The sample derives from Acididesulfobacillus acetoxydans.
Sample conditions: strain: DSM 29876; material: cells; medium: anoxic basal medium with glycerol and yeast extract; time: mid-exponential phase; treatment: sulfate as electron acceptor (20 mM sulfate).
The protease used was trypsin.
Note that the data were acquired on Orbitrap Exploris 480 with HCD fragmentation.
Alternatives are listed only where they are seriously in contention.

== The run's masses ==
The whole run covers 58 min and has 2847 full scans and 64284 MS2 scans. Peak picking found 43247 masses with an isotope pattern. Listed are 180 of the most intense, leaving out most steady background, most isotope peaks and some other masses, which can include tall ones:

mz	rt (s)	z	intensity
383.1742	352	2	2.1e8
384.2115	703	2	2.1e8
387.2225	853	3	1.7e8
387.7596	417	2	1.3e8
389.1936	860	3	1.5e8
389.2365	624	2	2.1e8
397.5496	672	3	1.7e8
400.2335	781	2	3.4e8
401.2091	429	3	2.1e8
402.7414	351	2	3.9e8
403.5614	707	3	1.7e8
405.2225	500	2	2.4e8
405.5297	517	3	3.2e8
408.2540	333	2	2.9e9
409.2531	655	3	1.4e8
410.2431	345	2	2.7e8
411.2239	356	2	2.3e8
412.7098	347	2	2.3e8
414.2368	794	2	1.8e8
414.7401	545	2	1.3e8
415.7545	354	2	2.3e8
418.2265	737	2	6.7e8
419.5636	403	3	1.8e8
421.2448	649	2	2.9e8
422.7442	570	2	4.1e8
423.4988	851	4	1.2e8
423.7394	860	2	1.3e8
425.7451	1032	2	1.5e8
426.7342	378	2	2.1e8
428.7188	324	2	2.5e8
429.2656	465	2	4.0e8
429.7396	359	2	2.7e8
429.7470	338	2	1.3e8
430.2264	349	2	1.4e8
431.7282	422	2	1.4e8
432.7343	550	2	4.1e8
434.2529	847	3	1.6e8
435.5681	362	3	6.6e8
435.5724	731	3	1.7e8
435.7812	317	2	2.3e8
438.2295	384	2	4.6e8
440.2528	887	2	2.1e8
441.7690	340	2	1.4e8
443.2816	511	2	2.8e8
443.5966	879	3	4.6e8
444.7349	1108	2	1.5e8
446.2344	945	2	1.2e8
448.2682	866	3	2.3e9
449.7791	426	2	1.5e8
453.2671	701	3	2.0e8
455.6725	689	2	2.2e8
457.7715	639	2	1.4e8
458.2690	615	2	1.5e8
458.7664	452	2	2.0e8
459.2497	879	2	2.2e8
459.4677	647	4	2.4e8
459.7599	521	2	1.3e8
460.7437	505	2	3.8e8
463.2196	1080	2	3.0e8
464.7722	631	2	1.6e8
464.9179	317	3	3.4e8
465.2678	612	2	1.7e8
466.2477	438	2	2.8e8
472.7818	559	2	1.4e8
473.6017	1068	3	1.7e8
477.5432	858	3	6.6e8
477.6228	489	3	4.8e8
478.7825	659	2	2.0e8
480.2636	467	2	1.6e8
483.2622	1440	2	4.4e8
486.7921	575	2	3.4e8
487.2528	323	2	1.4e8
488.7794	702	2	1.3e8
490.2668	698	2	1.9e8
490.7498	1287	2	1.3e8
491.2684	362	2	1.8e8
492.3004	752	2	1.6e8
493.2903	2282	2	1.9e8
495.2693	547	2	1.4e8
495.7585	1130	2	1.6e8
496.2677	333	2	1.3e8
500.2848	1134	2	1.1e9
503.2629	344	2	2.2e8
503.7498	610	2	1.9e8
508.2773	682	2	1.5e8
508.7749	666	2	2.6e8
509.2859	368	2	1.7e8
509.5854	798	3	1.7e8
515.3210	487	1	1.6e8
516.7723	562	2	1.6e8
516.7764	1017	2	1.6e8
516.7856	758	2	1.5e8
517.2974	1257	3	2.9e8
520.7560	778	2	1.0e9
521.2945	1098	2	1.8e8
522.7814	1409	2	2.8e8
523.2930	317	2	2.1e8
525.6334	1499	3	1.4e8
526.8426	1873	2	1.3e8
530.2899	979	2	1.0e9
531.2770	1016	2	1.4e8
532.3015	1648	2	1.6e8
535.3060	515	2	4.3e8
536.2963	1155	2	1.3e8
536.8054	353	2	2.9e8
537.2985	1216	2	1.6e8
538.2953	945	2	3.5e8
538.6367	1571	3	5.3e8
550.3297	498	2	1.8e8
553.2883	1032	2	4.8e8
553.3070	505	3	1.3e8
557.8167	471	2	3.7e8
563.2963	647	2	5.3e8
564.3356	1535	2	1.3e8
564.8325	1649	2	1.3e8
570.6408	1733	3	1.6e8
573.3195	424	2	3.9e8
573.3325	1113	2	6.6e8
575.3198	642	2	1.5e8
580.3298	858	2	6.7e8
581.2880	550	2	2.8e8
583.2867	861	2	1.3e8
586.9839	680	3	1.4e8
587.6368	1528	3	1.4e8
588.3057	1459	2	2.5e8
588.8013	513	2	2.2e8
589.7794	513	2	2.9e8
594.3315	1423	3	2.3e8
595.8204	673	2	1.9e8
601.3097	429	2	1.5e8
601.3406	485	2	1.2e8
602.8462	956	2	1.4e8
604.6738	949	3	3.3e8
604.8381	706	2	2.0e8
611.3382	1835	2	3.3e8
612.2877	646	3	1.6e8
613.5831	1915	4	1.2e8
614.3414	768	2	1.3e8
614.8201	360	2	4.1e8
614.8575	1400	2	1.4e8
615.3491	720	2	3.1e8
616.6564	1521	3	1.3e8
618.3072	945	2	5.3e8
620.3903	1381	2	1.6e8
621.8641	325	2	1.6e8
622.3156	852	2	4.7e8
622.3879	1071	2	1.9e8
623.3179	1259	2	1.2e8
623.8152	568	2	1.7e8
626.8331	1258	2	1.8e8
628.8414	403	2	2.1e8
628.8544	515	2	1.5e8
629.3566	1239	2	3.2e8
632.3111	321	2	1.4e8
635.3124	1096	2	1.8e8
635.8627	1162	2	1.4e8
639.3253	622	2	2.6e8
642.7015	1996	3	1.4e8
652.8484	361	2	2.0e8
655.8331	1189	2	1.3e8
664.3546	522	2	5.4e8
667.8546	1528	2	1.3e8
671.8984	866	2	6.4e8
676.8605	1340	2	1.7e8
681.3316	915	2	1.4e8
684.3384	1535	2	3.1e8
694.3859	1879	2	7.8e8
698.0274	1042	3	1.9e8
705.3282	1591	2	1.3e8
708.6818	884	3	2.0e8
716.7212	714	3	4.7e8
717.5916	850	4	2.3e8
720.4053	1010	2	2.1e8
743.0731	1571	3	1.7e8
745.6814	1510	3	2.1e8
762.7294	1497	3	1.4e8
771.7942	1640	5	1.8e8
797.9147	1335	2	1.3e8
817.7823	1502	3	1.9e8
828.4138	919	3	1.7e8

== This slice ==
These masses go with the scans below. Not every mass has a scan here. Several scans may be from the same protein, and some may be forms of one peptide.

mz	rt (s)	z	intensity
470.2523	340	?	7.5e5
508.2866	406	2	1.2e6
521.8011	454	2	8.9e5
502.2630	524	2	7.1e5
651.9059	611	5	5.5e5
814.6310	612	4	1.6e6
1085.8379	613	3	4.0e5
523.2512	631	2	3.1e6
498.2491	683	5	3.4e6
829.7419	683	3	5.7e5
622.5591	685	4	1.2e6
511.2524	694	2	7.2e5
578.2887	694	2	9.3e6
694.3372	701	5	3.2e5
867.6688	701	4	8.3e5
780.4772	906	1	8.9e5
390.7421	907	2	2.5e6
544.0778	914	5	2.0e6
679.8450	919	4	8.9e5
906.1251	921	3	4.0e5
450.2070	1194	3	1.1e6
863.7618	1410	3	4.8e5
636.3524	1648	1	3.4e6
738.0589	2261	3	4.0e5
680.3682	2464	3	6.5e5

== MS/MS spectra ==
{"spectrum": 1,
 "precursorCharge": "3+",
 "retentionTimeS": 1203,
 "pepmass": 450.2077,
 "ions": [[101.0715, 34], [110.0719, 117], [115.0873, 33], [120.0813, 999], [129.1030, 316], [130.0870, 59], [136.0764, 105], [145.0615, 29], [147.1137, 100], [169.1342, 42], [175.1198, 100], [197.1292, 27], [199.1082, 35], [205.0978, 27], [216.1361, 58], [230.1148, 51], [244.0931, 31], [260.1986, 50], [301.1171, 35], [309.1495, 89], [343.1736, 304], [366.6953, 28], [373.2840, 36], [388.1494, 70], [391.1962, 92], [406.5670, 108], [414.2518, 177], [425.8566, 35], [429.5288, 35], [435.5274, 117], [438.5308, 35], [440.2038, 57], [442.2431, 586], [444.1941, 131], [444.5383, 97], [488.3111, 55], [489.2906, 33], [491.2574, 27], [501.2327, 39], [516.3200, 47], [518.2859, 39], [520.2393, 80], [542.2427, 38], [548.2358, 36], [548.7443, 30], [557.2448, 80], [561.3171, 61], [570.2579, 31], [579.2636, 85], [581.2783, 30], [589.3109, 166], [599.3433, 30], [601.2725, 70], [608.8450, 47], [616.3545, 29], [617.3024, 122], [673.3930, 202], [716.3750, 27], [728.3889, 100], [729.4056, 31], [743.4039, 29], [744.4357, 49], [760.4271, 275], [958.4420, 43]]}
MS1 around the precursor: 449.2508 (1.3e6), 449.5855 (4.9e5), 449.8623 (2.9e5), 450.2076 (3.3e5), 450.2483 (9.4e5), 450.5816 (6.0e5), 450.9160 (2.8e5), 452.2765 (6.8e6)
Matched peaks: no assignments
Hits: unidentified
Some peaks fit a peptide that may have been co-isolated: RGEVFSGQDIIK [z=3] - y1 at 147.1137; y2 at 260.1986; b3 at 343.1736; y3 at 373.2840; b4 at 442.2431; y4 at 488.3111; b5 at 589.3109

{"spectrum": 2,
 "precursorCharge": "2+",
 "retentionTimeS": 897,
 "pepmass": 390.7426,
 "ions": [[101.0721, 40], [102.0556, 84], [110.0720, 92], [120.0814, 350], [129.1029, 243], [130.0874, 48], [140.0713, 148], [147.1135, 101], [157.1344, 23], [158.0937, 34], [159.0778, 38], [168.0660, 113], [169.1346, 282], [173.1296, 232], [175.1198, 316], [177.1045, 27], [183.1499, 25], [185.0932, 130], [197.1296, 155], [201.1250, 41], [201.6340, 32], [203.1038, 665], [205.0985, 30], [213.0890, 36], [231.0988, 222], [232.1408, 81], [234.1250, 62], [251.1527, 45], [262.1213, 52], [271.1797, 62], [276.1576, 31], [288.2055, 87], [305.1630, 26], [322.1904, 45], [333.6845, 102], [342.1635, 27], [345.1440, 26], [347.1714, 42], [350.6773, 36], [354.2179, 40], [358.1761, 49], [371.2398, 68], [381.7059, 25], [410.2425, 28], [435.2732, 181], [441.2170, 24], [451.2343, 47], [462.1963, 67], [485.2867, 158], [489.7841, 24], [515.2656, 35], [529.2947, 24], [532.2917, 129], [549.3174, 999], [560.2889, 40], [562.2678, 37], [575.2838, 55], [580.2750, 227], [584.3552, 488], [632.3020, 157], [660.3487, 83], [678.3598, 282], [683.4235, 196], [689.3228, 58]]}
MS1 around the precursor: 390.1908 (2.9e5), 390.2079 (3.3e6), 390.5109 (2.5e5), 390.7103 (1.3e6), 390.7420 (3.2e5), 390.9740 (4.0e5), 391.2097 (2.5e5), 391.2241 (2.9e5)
Matched peaks: y1 at 175.1198; y3 at 371.2398; y4 at 485.2867; y5 at 584.3552; y6 at 683.4235; b2 at 197.1296; b4 at 410.2425; y1-NH3 at 158.0937; y3-NH3 at 354.2179; a2 at 169.1346
Hits:
* PVVNPVR - secure, 98%

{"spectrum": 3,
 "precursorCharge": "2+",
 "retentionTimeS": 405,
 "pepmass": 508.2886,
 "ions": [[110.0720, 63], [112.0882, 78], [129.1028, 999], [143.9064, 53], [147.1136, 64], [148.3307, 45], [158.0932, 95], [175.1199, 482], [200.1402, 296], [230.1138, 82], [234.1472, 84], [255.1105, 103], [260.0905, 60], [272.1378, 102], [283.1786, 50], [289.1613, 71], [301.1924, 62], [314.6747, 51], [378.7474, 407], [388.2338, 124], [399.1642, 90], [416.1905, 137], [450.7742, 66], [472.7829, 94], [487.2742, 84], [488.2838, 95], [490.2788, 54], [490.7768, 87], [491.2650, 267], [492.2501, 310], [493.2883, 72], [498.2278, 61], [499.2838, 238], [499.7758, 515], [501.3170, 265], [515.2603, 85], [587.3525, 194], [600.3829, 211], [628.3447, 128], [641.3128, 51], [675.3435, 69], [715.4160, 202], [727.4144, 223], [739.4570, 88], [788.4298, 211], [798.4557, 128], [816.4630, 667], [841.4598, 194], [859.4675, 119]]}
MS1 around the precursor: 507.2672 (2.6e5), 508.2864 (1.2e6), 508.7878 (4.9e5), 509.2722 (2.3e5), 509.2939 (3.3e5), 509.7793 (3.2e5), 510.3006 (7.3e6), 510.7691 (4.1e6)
Matched peaks: y1 at 175.1199; y2 at 289.1613; y3 at 388.2338; y4 at 501.3170; y5 at 600.3829; y6++ at 378.7474; b3 at 260.0905; b4 at 416.1905; b5 at 515.2603; b6 at 628.3447; b6++ at 314.6747; b7 at 727.4144; b8 at 841.4598; y1-NH3 at 158.0932; y2-NH3 at 272.1378; y6-NH3 at 739.4570; b4-NH3 at 399.1642; b5-NH3 at 498.2278; p-H2O++ at 499.2838; p-NH3++ at 499.7758; R-NH3 immonium at 112.0882
Hits:
* SGDRVLVNR - secure, 99%

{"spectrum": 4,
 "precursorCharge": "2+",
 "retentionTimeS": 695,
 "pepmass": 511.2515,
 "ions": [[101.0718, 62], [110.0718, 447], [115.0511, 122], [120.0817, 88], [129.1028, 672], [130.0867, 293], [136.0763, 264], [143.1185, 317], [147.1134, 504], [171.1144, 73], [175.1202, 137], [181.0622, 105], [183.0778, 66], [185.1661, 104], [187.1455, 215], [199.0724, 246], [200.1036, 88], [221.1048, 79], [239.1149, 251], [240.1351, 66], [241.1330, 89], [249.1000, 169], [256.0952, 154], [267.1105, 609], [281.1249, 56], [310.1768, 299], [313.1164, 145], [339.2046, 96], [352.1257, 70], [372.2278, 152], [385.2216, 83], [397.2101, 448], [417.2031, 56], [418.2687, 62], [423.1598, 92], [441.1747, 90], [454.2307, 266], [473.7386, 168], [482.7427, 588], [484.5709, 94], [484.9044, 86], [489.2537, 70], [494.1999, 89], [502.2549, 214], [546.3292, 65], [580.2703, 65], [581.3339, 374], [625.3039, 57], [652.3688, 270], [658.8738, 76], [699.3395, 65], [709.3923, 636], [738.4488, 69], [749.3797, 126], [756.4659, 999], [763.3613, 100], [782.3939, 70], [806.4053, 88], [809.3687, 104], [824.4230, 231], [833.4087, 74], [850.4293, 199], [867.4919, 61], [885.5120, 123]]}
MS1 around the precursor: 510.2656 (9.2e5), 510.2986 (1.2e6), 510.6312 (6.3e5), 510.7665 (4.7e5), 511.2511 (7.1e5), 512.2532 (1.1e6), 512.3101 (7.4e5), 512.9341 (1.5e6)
Matched peaks: y1 at 147.1134; y2 at 310.1768; y3 at 397.2101; y5 at 581.3339; y6 at 652.3688; y7 at 709.3923; y8 at 824.4230; y9++ at 454.2307; y10++ at 482.7427; b2 at 115.0511; b4 at 313.1164; b6 at 441.1747; b8 at 625.3039; y1-H2O at 129.1028; y1-NH3 at 130.0867; y8-H2O at 806.4053; y10-H2O++ at 473.7386; b5-H2O at 352.1257; b6-H2O at 423.1598; b7-H2O at 494.1999; p-H2O++ at 502.2549; internal-T[Dehydrated]D-H2O at 181.0622; internal-T[Dehydrated]D at 199.0724; internal-GAA at 200.1036; internal-GT[Dehydrated]D at 256.0952; Y immonium at 136.0763
Hits:
* GGT[Dehydrated]DGAALSYK - favoured, 80%
* GGTD[Dehydrated]GAALSYK - outside chance, 10%

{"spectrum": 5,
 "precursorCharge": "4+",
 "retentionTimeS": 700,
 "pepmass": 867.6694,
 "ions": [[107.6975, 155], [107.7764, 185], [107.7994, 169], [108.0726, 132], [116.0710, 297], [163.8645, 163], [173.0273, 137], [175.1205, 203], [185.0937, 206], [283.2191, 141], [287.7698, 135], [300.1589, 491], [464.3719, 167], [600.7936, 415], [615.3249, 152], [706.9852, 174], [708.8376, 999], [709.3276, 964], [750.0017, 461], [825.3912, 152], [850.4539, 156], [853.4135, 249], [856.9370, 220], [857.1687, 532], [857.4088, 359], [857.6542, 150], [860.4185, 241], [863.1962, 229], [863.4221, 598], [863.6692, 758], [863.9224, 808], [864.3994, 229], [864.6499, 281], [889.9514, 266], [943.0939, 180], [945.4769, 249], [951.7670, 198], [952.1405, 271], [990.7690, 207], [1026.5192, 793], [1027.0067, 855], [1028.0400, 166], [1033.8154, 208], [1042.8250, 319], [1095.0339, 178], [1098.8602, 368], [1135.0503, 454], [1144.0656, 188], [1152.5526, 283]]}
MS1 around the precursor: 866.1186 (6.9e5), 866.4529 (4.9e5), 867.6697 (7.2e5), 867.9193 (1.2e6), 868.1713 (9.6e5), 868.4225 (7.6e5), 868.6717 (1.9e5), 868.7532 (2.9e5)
Matched peaks: y1 at 175.1205; y6 at 615.3249; y11++ at 600.7936; y13++ at 708.8376; y20+++ at 706.9852; y21+++ at 750.0017; y29+++ at 990.7690; y30+++ at 1033.8154; b17++ at 889.9514; b20++ at 1026.5192; b27+++ at 951.7670; p-NH3++++ at 863.4221; p-NH3++++ isotope at 863.6692; p-NH3++++ 2nd isotope at 863.9224
Hits:
* VLRESGPALAPEERSGEASDSEGRNEEASNPAR - probable, 90%

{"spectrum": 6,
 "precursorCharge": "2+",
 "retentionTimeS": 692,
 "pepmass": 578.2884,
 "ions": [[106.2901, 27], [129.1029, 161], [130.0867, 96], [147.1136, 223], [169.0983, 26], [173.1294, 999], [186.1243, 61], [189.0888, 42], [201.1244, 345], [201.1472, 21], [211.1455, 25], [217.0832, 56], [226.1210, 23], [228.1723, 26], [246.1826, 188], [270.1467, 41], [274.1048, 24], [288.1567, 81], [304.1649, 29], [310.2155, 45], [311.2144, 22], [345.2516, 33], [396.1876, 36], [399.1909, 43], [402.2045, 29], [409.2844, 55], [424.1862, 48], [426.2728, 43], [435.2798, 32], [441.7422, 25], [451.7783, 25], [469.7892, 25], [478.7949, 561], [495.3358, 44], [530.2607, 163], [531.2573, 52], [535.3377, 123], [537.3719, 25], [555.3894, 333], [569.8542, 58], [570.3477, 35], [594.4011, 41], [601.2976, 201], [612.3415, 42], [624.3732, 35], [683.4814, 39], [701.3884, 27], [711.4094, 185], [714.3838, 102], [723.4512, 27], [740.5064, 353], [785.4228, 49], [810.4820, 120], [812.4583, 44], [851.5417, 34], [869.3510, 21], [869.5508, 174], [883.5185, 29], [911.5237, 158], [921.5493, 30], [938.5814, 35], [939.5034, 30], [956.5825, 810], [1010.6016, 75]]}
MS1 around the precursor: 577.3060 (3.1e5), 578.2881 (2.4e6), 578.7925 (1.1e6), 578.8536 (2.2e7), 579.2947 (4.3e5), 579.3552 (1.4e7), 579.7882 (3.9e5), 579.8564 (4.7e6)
Matched peaks: y2 at 304.1649; y4 at 530.2607; y5 at 601.2976; y6 at 714.3838; y7 at 785.4228; y8++ at 441.7422; y9 at 939.5034; b2 at 217.0832; b3 at 274.1048; b5-H2O at 424.1862; a2 at 189.0888
Hits:
* ESGPALAPEER - probable, 90%
Likely co-fragmented peptide: SLSEGKPLVVK [z=2] - y1 at 147.1136; b2 at 201.1244; y2 at 246.1826; b3 at 288.1567; y3 at 345.2516; y5 at 555.3894; y7 at 740.5064; b8 at 812.4583; y8 at 869.5508; b9 at 911.5237; y9 at 956.5825; b10 at 1010.6016

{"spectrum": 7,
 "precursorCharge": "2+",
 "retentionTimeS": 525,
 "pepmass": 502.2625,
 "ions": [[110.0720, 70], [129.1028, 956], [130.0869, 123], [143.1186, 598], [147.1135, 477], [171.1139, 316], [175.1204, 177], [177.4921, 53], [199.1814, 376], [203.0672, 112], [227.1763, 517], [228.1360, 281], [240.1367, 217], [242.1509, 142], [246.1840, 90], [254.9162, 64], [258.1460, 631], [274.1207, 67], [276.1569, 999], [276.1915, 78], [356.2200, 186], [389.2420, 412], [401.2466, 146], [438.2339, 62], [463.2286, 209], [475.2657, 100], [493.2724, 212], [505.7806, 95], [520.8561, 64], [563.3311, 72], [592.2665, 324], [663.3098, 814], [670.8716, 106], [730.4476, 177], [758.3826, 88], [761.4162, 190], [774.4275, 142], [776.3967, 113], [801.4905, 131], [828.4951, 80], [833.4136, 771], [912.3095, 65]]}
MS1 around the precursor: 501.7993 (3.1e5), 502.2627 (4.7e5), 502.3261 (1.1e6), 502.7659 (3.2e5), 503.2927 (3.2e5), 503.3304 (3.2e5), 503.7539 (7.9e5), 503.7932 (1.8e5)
Matched peaks: y1 at 175.1204; y5 at 463.2286; y6 at 592.2665; y7 at 663.3098; y8 at 776.3967; y9 at 833.4136; b2 at 171.1139; b3 at 228.1360; y8-H2O at 758.3826; a2 at 143.1186; internal-GLA at 242.1509
Hits:
* AVGLAESSGGR - secure, 99%

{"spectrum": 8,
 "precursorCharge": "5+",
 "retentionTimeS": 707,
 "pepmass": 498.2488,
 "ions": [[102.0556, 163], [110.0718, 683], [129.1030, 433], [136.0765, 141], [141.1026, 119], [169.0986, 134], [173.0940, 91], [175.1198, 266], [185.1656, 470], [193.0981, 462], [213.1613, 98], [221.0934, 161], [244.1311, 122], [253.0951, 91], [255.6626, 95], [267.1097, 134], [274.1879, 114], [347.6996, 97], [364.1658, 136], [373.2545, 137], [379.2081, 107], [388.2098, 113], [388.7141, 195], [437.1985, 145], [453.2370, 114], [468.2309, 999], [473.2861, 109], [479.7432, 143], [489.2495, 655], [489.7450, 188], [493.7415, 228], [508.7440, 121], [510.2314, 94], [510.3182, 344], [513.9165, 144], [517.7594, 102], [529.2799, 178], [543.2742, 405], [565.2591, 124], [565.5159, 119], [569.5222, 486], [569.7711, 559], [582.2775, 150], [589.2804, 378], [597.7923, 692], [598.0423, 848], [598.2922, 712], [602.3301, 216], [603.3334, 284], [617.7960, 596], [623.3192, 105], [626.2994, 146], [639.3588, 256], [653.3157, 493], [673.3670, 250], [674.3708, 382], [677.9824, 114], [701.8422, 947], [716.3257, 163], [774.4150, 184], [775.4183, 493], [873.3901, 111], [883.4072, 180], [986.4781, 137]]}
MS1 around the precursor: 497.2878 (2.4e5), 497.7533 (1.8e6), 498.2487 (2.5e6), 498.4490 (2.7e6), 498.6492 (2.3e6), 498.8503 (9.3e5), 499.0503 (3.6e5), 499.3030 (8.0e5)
Matched peaks: y1 at 175.1198; y2 at 274.1879; y3 at 373.2545; y4 at 510.3182; y4++ at 255.6626; y5 at 639.3588; y6++ at 388.7141; y7++ at 453.2370; y8++ at 517.7594; y9++ at 582.2775; y10++ at 617.7960; y11++ at 653.3157; y12++ at 701.8422; y12+++ at 468.2309; y13+++ at 513.9165; y15+++ at 589.2804; y17+++ at 677.9824; y18+++ at 716.3257; b2 at 213.1613; b9++ at 543.2742; a2 at 185.1656; internal-PA-CO at 141.1026; internal-PA at 169.0986; internal-KD at 244.1311; internal-DH at 253.0951; internal-HE at 267.1097; internal-HEP at 364.1658; internal-KDHE at 510.2314; E immonium at 102.0556; H immonium at 110.0718
Hits:
* VLKDHEPEHPAAEEEHEHVVR - secure, 99%

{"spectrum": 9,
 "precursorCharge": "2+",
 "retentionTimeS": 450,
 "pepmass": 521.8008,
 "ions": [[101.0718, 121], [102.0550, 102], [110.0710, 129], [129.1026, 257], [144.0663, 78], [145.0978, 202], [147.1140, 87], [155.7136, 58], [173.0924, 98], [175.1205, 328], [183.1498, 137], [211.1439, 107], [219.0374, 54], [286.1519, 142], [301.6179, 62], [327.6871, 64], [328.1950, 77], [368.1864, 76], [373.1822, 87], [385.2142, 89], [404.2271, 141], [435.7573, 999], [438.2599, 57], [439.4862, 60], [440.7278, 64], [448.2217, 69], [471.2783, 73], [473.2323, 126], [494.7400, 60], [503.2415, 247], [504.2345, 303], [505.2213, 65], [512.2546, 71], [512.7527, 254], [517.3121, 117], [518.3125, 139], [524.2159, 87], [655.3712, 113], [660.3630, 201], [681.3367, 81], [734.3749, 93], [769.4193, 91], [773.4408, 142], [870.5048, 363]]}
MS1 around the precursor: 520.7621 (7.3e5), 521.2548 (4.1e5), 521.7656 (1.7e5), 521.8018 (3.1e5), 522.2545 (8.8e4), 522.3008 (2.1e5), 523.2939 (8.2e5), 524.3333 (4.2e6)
Matched peaks: y1 at 147.1140; y5 at 660.3630; y6 at 773.4408; y7 at 870.5048; y7++ at 435.7573; y8++ at 471.2783; b2 at 173.0924; y1-H2O at 129.1026; a2 at 145.0978; E immonium at 102.0550
Hits:
* TAPLEVREK - secure, 99%

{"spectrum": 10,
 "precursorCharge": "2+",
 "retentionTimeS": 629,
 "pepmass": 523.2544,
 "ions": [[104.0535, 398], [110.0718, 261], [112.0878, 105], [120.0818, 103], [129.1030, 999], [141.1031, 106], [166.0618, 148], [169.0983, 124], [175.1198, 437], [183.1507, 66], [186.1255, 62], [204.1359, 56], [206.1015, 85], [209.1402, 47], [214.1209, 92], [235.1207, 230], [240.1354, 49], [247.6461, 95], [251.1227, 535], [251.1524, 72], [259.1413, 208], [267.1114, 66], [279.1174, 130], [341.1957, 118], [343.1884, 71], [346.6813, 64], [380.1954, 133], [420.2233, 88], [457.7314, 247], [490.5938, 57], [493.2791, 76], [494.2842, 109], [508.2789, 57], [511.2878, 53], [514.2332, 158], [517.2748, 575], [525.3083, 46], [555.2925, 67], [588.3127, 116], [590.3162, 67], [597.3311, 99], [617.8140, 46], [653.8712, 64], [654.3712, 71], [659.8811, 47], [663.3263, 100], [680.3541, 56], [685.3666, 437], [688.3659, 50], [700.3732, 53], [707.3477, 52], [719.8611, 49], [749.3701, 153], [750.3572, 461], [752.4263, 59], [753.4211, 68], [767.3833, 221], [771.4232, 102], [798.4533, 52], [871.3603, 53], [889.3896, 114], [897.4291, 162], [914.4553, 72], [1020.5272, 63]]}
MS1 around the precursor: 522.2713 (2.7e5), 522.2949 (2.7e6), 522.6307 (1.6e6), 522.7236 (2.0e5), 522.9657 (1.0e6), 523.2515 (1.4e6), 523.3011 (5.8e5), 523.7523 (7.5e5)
Matched peaks: y1 at 175.1198; y3 at 494.2842; y5 at 680.3541; y6 at 767.3833; y7 at 914.4553; y7++ at 457.7314; b2 at 279.1174; y5-NH3 at 663.3263; y6-H2O at 749.3701; y6-NH3 at 750.3572; y7-NH3 at 897.4291; a2 at 251.1227; M immonium at 104.0535; R-NH3 immonium at 112.0878; F immonium at 120.0818
Hits:
* MFSGEYRR - secure, 98%
Likely co-fragmented peptide: MKLHELKPAPGSTR [z=3] - y4 at 420.2233; y5 at 517.2748; y6 at 588.3127; y7 at 685.3666

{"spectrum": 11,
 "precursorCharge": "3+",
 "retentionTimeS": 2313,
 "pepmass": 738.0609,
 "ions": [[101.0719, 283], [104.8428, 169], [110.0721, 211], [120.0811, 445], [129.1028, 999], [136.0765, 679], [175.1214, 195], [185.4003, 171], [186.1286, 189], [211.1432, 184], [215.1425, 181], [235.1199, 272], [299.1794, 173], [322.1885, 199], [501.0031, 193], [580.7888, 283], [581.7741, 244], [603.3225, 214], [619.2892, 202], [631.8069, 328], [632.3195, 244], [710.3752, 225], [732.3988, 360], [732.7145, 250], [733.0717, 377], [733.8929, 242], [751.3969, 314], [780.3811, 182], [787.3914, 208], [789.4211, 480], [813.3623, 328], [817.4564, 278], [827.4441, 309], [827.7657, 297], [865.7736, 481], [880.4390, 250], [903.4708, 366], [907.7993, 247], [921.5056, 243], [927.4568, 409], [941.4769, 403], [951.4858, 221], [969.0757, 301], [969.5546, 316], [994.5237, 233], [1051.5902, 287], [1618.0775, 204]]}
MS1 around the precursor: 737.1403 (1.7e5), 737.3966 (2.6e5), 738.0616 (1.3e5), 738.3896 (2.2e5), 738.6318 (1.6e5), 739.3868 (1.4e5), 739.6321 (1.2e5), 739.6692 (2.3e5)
Matched peaks: no assignments
Hits: not identified

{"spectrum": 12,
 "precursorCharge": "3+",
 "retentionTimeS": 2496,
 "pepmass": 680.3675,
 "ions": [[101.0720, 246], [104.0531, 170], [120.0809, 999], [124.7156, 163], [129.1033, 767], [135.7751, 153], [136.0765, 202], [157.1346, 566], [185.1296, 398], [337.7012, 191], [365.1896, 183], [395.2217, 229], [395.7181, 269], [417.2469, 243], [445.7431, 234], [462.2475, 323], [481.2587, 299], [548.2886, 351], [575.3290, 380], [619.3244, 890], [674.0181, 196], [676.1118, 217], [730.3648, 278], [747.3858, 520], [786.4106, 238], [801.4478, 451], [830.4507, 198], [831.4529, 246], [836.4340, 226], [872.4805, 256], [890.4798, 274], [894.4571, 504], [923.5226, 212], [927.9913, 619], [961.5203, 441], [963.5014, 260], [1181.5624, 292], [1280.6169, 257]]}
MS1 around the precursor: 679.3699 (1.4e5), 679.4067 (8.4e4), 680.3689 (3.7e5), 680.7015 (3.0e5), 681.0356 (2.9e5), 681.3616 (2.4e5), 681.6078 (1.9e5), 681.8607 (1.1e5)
Matched peaks: y4 at 417.2469; y5 at 548.2886; y6 at 619.3244; y7 at 747.3858; y8 at 894.4571; y11 at 1181.5624; y12 at 1280.6169; y17++ at 927.9913; y18++ at 963.5014; b2 at 185.1296; y1-H2O at 129.1033; y7-NH3 at 730.3648; a2 at 157.1346; internal-PVQH at 462.2475; internal-PVQHI at 575.3290; Q immonium at 101.0720; M immonium at 104.0531; F immonium at 120.0809
Hits:
* IAPVQHIVDTAFQAMQAAK - secure, 99%

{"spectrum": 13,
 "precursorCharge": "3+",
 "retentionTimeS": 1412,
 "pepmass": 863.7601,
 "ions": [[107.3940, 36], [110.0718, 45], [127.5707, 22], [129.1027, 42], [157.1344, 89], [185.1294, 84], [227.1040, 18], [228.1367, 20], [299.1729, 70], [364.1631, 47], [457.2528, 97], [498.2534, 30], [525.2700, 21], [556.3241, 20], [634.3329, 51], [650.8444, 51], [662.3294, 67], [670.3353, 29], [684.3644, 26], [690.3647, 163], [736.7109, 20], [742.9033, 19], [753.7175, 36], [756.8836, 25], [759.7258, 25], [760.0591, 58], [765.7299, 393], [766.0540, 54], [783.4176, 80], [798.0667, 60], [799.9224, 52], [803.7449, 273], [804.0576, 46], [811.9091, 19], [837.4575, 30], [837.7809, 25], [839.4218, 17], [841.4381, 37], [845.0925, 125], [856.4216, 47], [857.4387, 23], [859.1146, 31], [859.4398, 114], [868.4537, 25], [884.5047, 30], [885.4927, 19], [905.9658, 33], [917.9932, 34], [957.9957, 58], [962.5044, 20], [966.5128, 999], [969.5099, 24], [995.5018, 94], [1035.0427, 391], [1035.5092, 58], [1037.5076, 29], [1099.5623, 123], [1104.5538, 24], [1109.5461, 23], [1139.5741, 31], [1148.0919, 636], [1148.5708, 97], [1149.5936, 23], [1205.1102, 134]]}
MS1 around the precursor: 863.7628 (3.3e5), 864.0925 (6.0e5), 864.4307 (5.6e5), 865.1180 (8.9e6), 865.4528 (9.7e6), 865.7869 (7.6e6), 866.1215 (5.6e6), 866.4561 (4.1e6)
Matched peaks: y4 at 457.2528; y5 at 556.3241; y8 at 856.4216; y9 at 969.5099; b9 at 884.5047; y13-H2O++ at 670.3353
Hits:
* SASRVNGVISM[Oxidation]GGMGAELGQDVPQGR - outside chance, 30%
* SASRVNGVISMGGM[Oxidation]GAELGQDVPQGR - outside chance, 30%

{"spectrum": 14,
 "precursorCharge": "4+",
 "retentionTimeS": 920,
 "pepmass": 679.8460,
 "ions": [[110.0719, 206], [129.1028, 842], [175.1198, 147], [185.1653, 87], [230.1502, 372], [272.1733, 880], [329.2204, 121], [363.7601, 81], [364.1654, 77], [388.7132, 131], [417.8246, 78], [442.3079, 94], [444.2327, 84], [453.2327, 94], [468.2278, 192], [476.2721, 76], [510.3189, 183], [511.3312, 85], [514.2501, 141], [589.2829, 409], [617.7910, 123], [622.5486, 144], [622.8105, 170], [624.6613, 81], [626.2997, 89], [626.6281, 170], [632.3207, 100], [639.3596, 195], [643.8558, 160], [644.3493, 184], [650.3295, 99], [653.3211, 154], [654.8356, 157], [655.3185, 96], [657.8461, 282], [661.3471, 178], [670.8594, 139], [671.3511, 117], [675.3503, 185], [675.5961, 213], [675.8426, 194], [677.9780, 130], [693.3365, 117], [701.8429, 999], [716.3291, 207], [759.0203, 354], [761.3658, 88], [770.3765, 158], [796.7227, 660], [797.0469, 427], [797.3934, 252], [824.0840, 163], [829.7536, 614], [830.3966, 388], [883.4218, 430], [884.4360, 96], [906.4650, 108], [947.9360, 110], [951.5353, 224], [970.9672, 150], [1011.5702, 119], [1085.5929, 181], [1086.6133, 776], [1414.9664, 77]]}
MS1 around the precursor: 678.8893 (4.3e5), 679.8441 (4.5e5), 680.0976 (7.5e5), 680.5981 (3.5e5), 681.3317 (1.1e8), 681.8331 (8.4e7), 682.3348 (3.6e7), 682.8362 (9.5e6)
Against scan 8, the neutral mass is about 229.15 Da heavier. Recurring here: scan 8's y7++, y10++, y11++, y12++, y12+++, y15+++, y17+++ and y18+++. Shifted by that mass, divided by the ion's charge: scan 8's b2 to 442.3079 (b4 here), b9++ to 657.8461 (b11++ here).
Matched peaks: y1 at 175.1198; y4 at 510.3189; y5 at 639.3596; y6++ at 388.7132; y7++ at 453.2327; y10++ at 617.7910; y11++ at 653.3211; y12++ at 701.8429; y12+++ at 468.2278; y13++ at 770.3765; y15++ at 883.4218; y15+++ at 589.2829; y16++ at 947.9360; y17+++ at 677.9780; y18+++ at 716.3291; y19+++ at 759.0203; y20+++ at 796.7227; y21+++ at 829.7536; b2 at 230.1502; b3 at 329.2204; b4 at 442.3079; b8 at 951.5353; b8++ at 476.2721; b11++ at 657.8461; b16++ at 906.4650; b17++ at 970.9672; b18+++ at 693.3365; y7-H2O++ at 444.2327; y13-H2O++ at 761.3658; p-H2O++++ at 675.3503; p-NH3++++ at 675.5961; internal-HEP at 364.1654; H immonium at 110.0719; p-NH3++++ isotope at 675.8426
Hits:
* TKVLKDHEPEHPAAEEEHEHVVR - secure, 99%

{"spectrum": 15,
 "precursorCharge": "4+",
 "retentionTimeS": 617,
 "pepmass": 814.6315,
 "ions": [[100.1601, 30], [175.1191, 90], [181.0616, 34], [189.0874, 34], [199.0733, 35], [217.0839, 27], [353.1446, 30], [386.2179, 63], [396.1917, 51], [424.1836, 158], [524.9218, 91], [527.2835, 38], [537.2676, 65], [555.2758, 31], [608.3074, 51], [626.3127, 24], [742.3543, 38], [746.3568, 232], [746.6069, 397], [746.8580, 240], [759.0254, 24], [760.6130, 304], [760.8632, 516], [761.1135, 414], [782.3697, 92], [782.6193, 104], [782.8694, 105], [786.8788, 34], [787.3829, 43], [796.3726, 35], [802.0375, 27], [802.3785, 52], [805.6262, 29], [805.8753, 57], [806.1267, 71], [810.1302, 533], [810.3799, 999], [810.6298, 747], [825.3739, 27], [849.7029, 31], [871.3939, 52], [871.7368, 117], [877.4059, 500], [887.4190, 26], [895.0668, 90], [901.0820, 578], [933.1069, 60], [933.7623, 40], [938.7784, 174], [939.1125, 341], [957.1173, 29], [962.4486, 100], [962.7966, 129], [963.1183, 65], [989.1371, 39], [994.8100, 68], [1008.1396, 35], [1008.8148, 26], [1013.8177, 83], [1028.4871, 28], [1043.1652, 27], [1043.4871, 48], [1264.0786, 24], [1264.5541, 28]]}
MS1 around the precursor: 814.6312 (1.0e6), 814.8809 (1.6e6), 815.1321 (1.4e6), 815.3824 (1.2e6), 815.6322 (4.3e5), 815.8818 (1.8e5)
Matched peaks: y1 at 175.1191; y7++ at 386.2179; y14++ at 786.8788; y14+++ at 524.9218; y21+++ at 759.0254; y22+++ at 802.0375; y24+++ at 877.4059; y25+++ at 901.0820; y26+++ at 938.7784; y27+++ at 962.4486; y28+++ at 994.8100; y28++++ at 746.3568; y29+++ at 1013.8177; y29++++ at 760.6130; y30++++ at 782.3697; b2 at 217.0839; b6 at 555.2758; b7 at 626.3127; b2-H2O at 199.0733; b4-H2O at 353.1446; b5-H2O at 424.1836; b6-H2O at 537.2676; b7-H2O at 608.3074; a2 at 189.0874; a6 at 527.2835; p-H2O++++ at 810.1302; p-NH3++++ at 810.3799; y28++++ isotope at 746.6069; y28++++ 2nd isotope at 746.8580; y29++++ isotope at 760.8632; y29++++ 2nd isotope at 761.1135; y30++++ isotope at 782.6193; y30++++ 2nd isotope at 782.8694; y14++ isotope at 787.3829; y22+++ isotope at 802.3785; p-NH3++++ isotope at 810.6298; y26+++ isotope at 939.1125
Hits:
* ESGPALAPEERSGEASDSEGRNEEASNPARR - probable, 90%

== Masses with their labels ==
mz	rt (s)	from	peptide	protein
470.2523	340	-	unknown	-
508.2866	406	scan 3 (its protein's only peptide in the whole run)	SGDRVLVNR	Signal peptidase I (A0A8S0Y010) (rests on one peptide)
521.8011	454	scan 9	TAPLEVREK	hemA
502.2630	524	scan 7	AVGLAESSGGR	hemA
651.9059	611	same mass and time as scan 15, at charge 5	ESGPALAPEERSGEASDSEGRNEEASNPARR	argJ
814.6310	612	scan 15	ESGPALAPEERSGEASDSEGRNEEASNPARR	argJ
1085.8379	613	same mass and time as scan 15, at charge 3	ESGPALAPEERSGEASDSEGRNEEASNPARR	argJ
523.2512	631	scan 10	MFSGEYRR	Probable butyrate:acetyl-CoA coenzyme A-transferase (A0A8S0WH28)
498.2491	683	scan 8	VLKDHEPEHPAAEEEHEHVVR	hpf
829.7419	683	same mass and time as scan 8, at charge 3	VLKDHEPEHPAAEEEHEHVVR	hpf
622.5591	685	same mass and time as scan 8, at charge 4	VLKDHEPEHPAAEEEHEHVVR	hpf
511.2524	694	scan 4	GGT[Dehydrated]DGAALSYK (site uncertain)	pepT
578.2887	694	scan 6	ESGPALAPEER	argJ
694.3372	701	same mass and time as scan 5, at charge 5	VLRESGPALAPEERSGEASDSEGRNEEASNPAR	argJ
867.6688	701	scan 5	VLRESGPALAPEERSGEASDSEGRNEEASNPAR	argJ
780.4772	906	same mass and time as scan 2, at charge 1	PVVNPVR	pepT
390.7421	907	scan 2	PVVNPVR	pepT
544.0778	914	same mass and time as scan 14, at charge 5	TKVLKDHEPEHPAAEEEHEHVVR	hpf
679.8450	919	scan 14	TKVLKDHEPEHPAAEEEHEHVVR	hpf
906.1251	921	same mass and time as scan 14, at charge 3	TKVLKDHEPEHPAAEEEHEHVVR	hpf
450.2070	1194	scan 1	unknown	-
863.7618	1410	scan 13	SASRVNGVISM[Oxidation]GGMGAELGQDVPQGR (only a guess)	argJ, if the peptide is right
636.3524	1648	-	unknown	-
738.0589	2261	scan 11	unknown	-
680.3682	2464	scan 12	IAPVQHIVDTAFQAMQAAK	pepT

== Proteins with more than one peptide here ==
- Scans 2, 4 and 12: 3 peptides of Peptidase T (pepT, A0A8S0WWP2). These scans cover residues 327-345 and 348-365 of its 409 residues.
- Scans 5, 6 and 15: 3 peptides of Arginine biosynthesis bifunctional protein ArgJ (argJ, A0A8S0XAR5). These scans cover residues 167-200 of its 470 residues. Scan 13 may belong here too.
- Scans 7 and 9: 2 peptides of Glutamyl-tRNA reductase (hemA, A0A8S0W3J2). These scans cover residues 12-20 and 219-229 of its 445 residues.
- Scans 8 and 14: 2 peptides of Ribosome hibernation promoting factor (hpf, A0A8S0XUT2). These scans cover residues 98-120 of its 174 residues.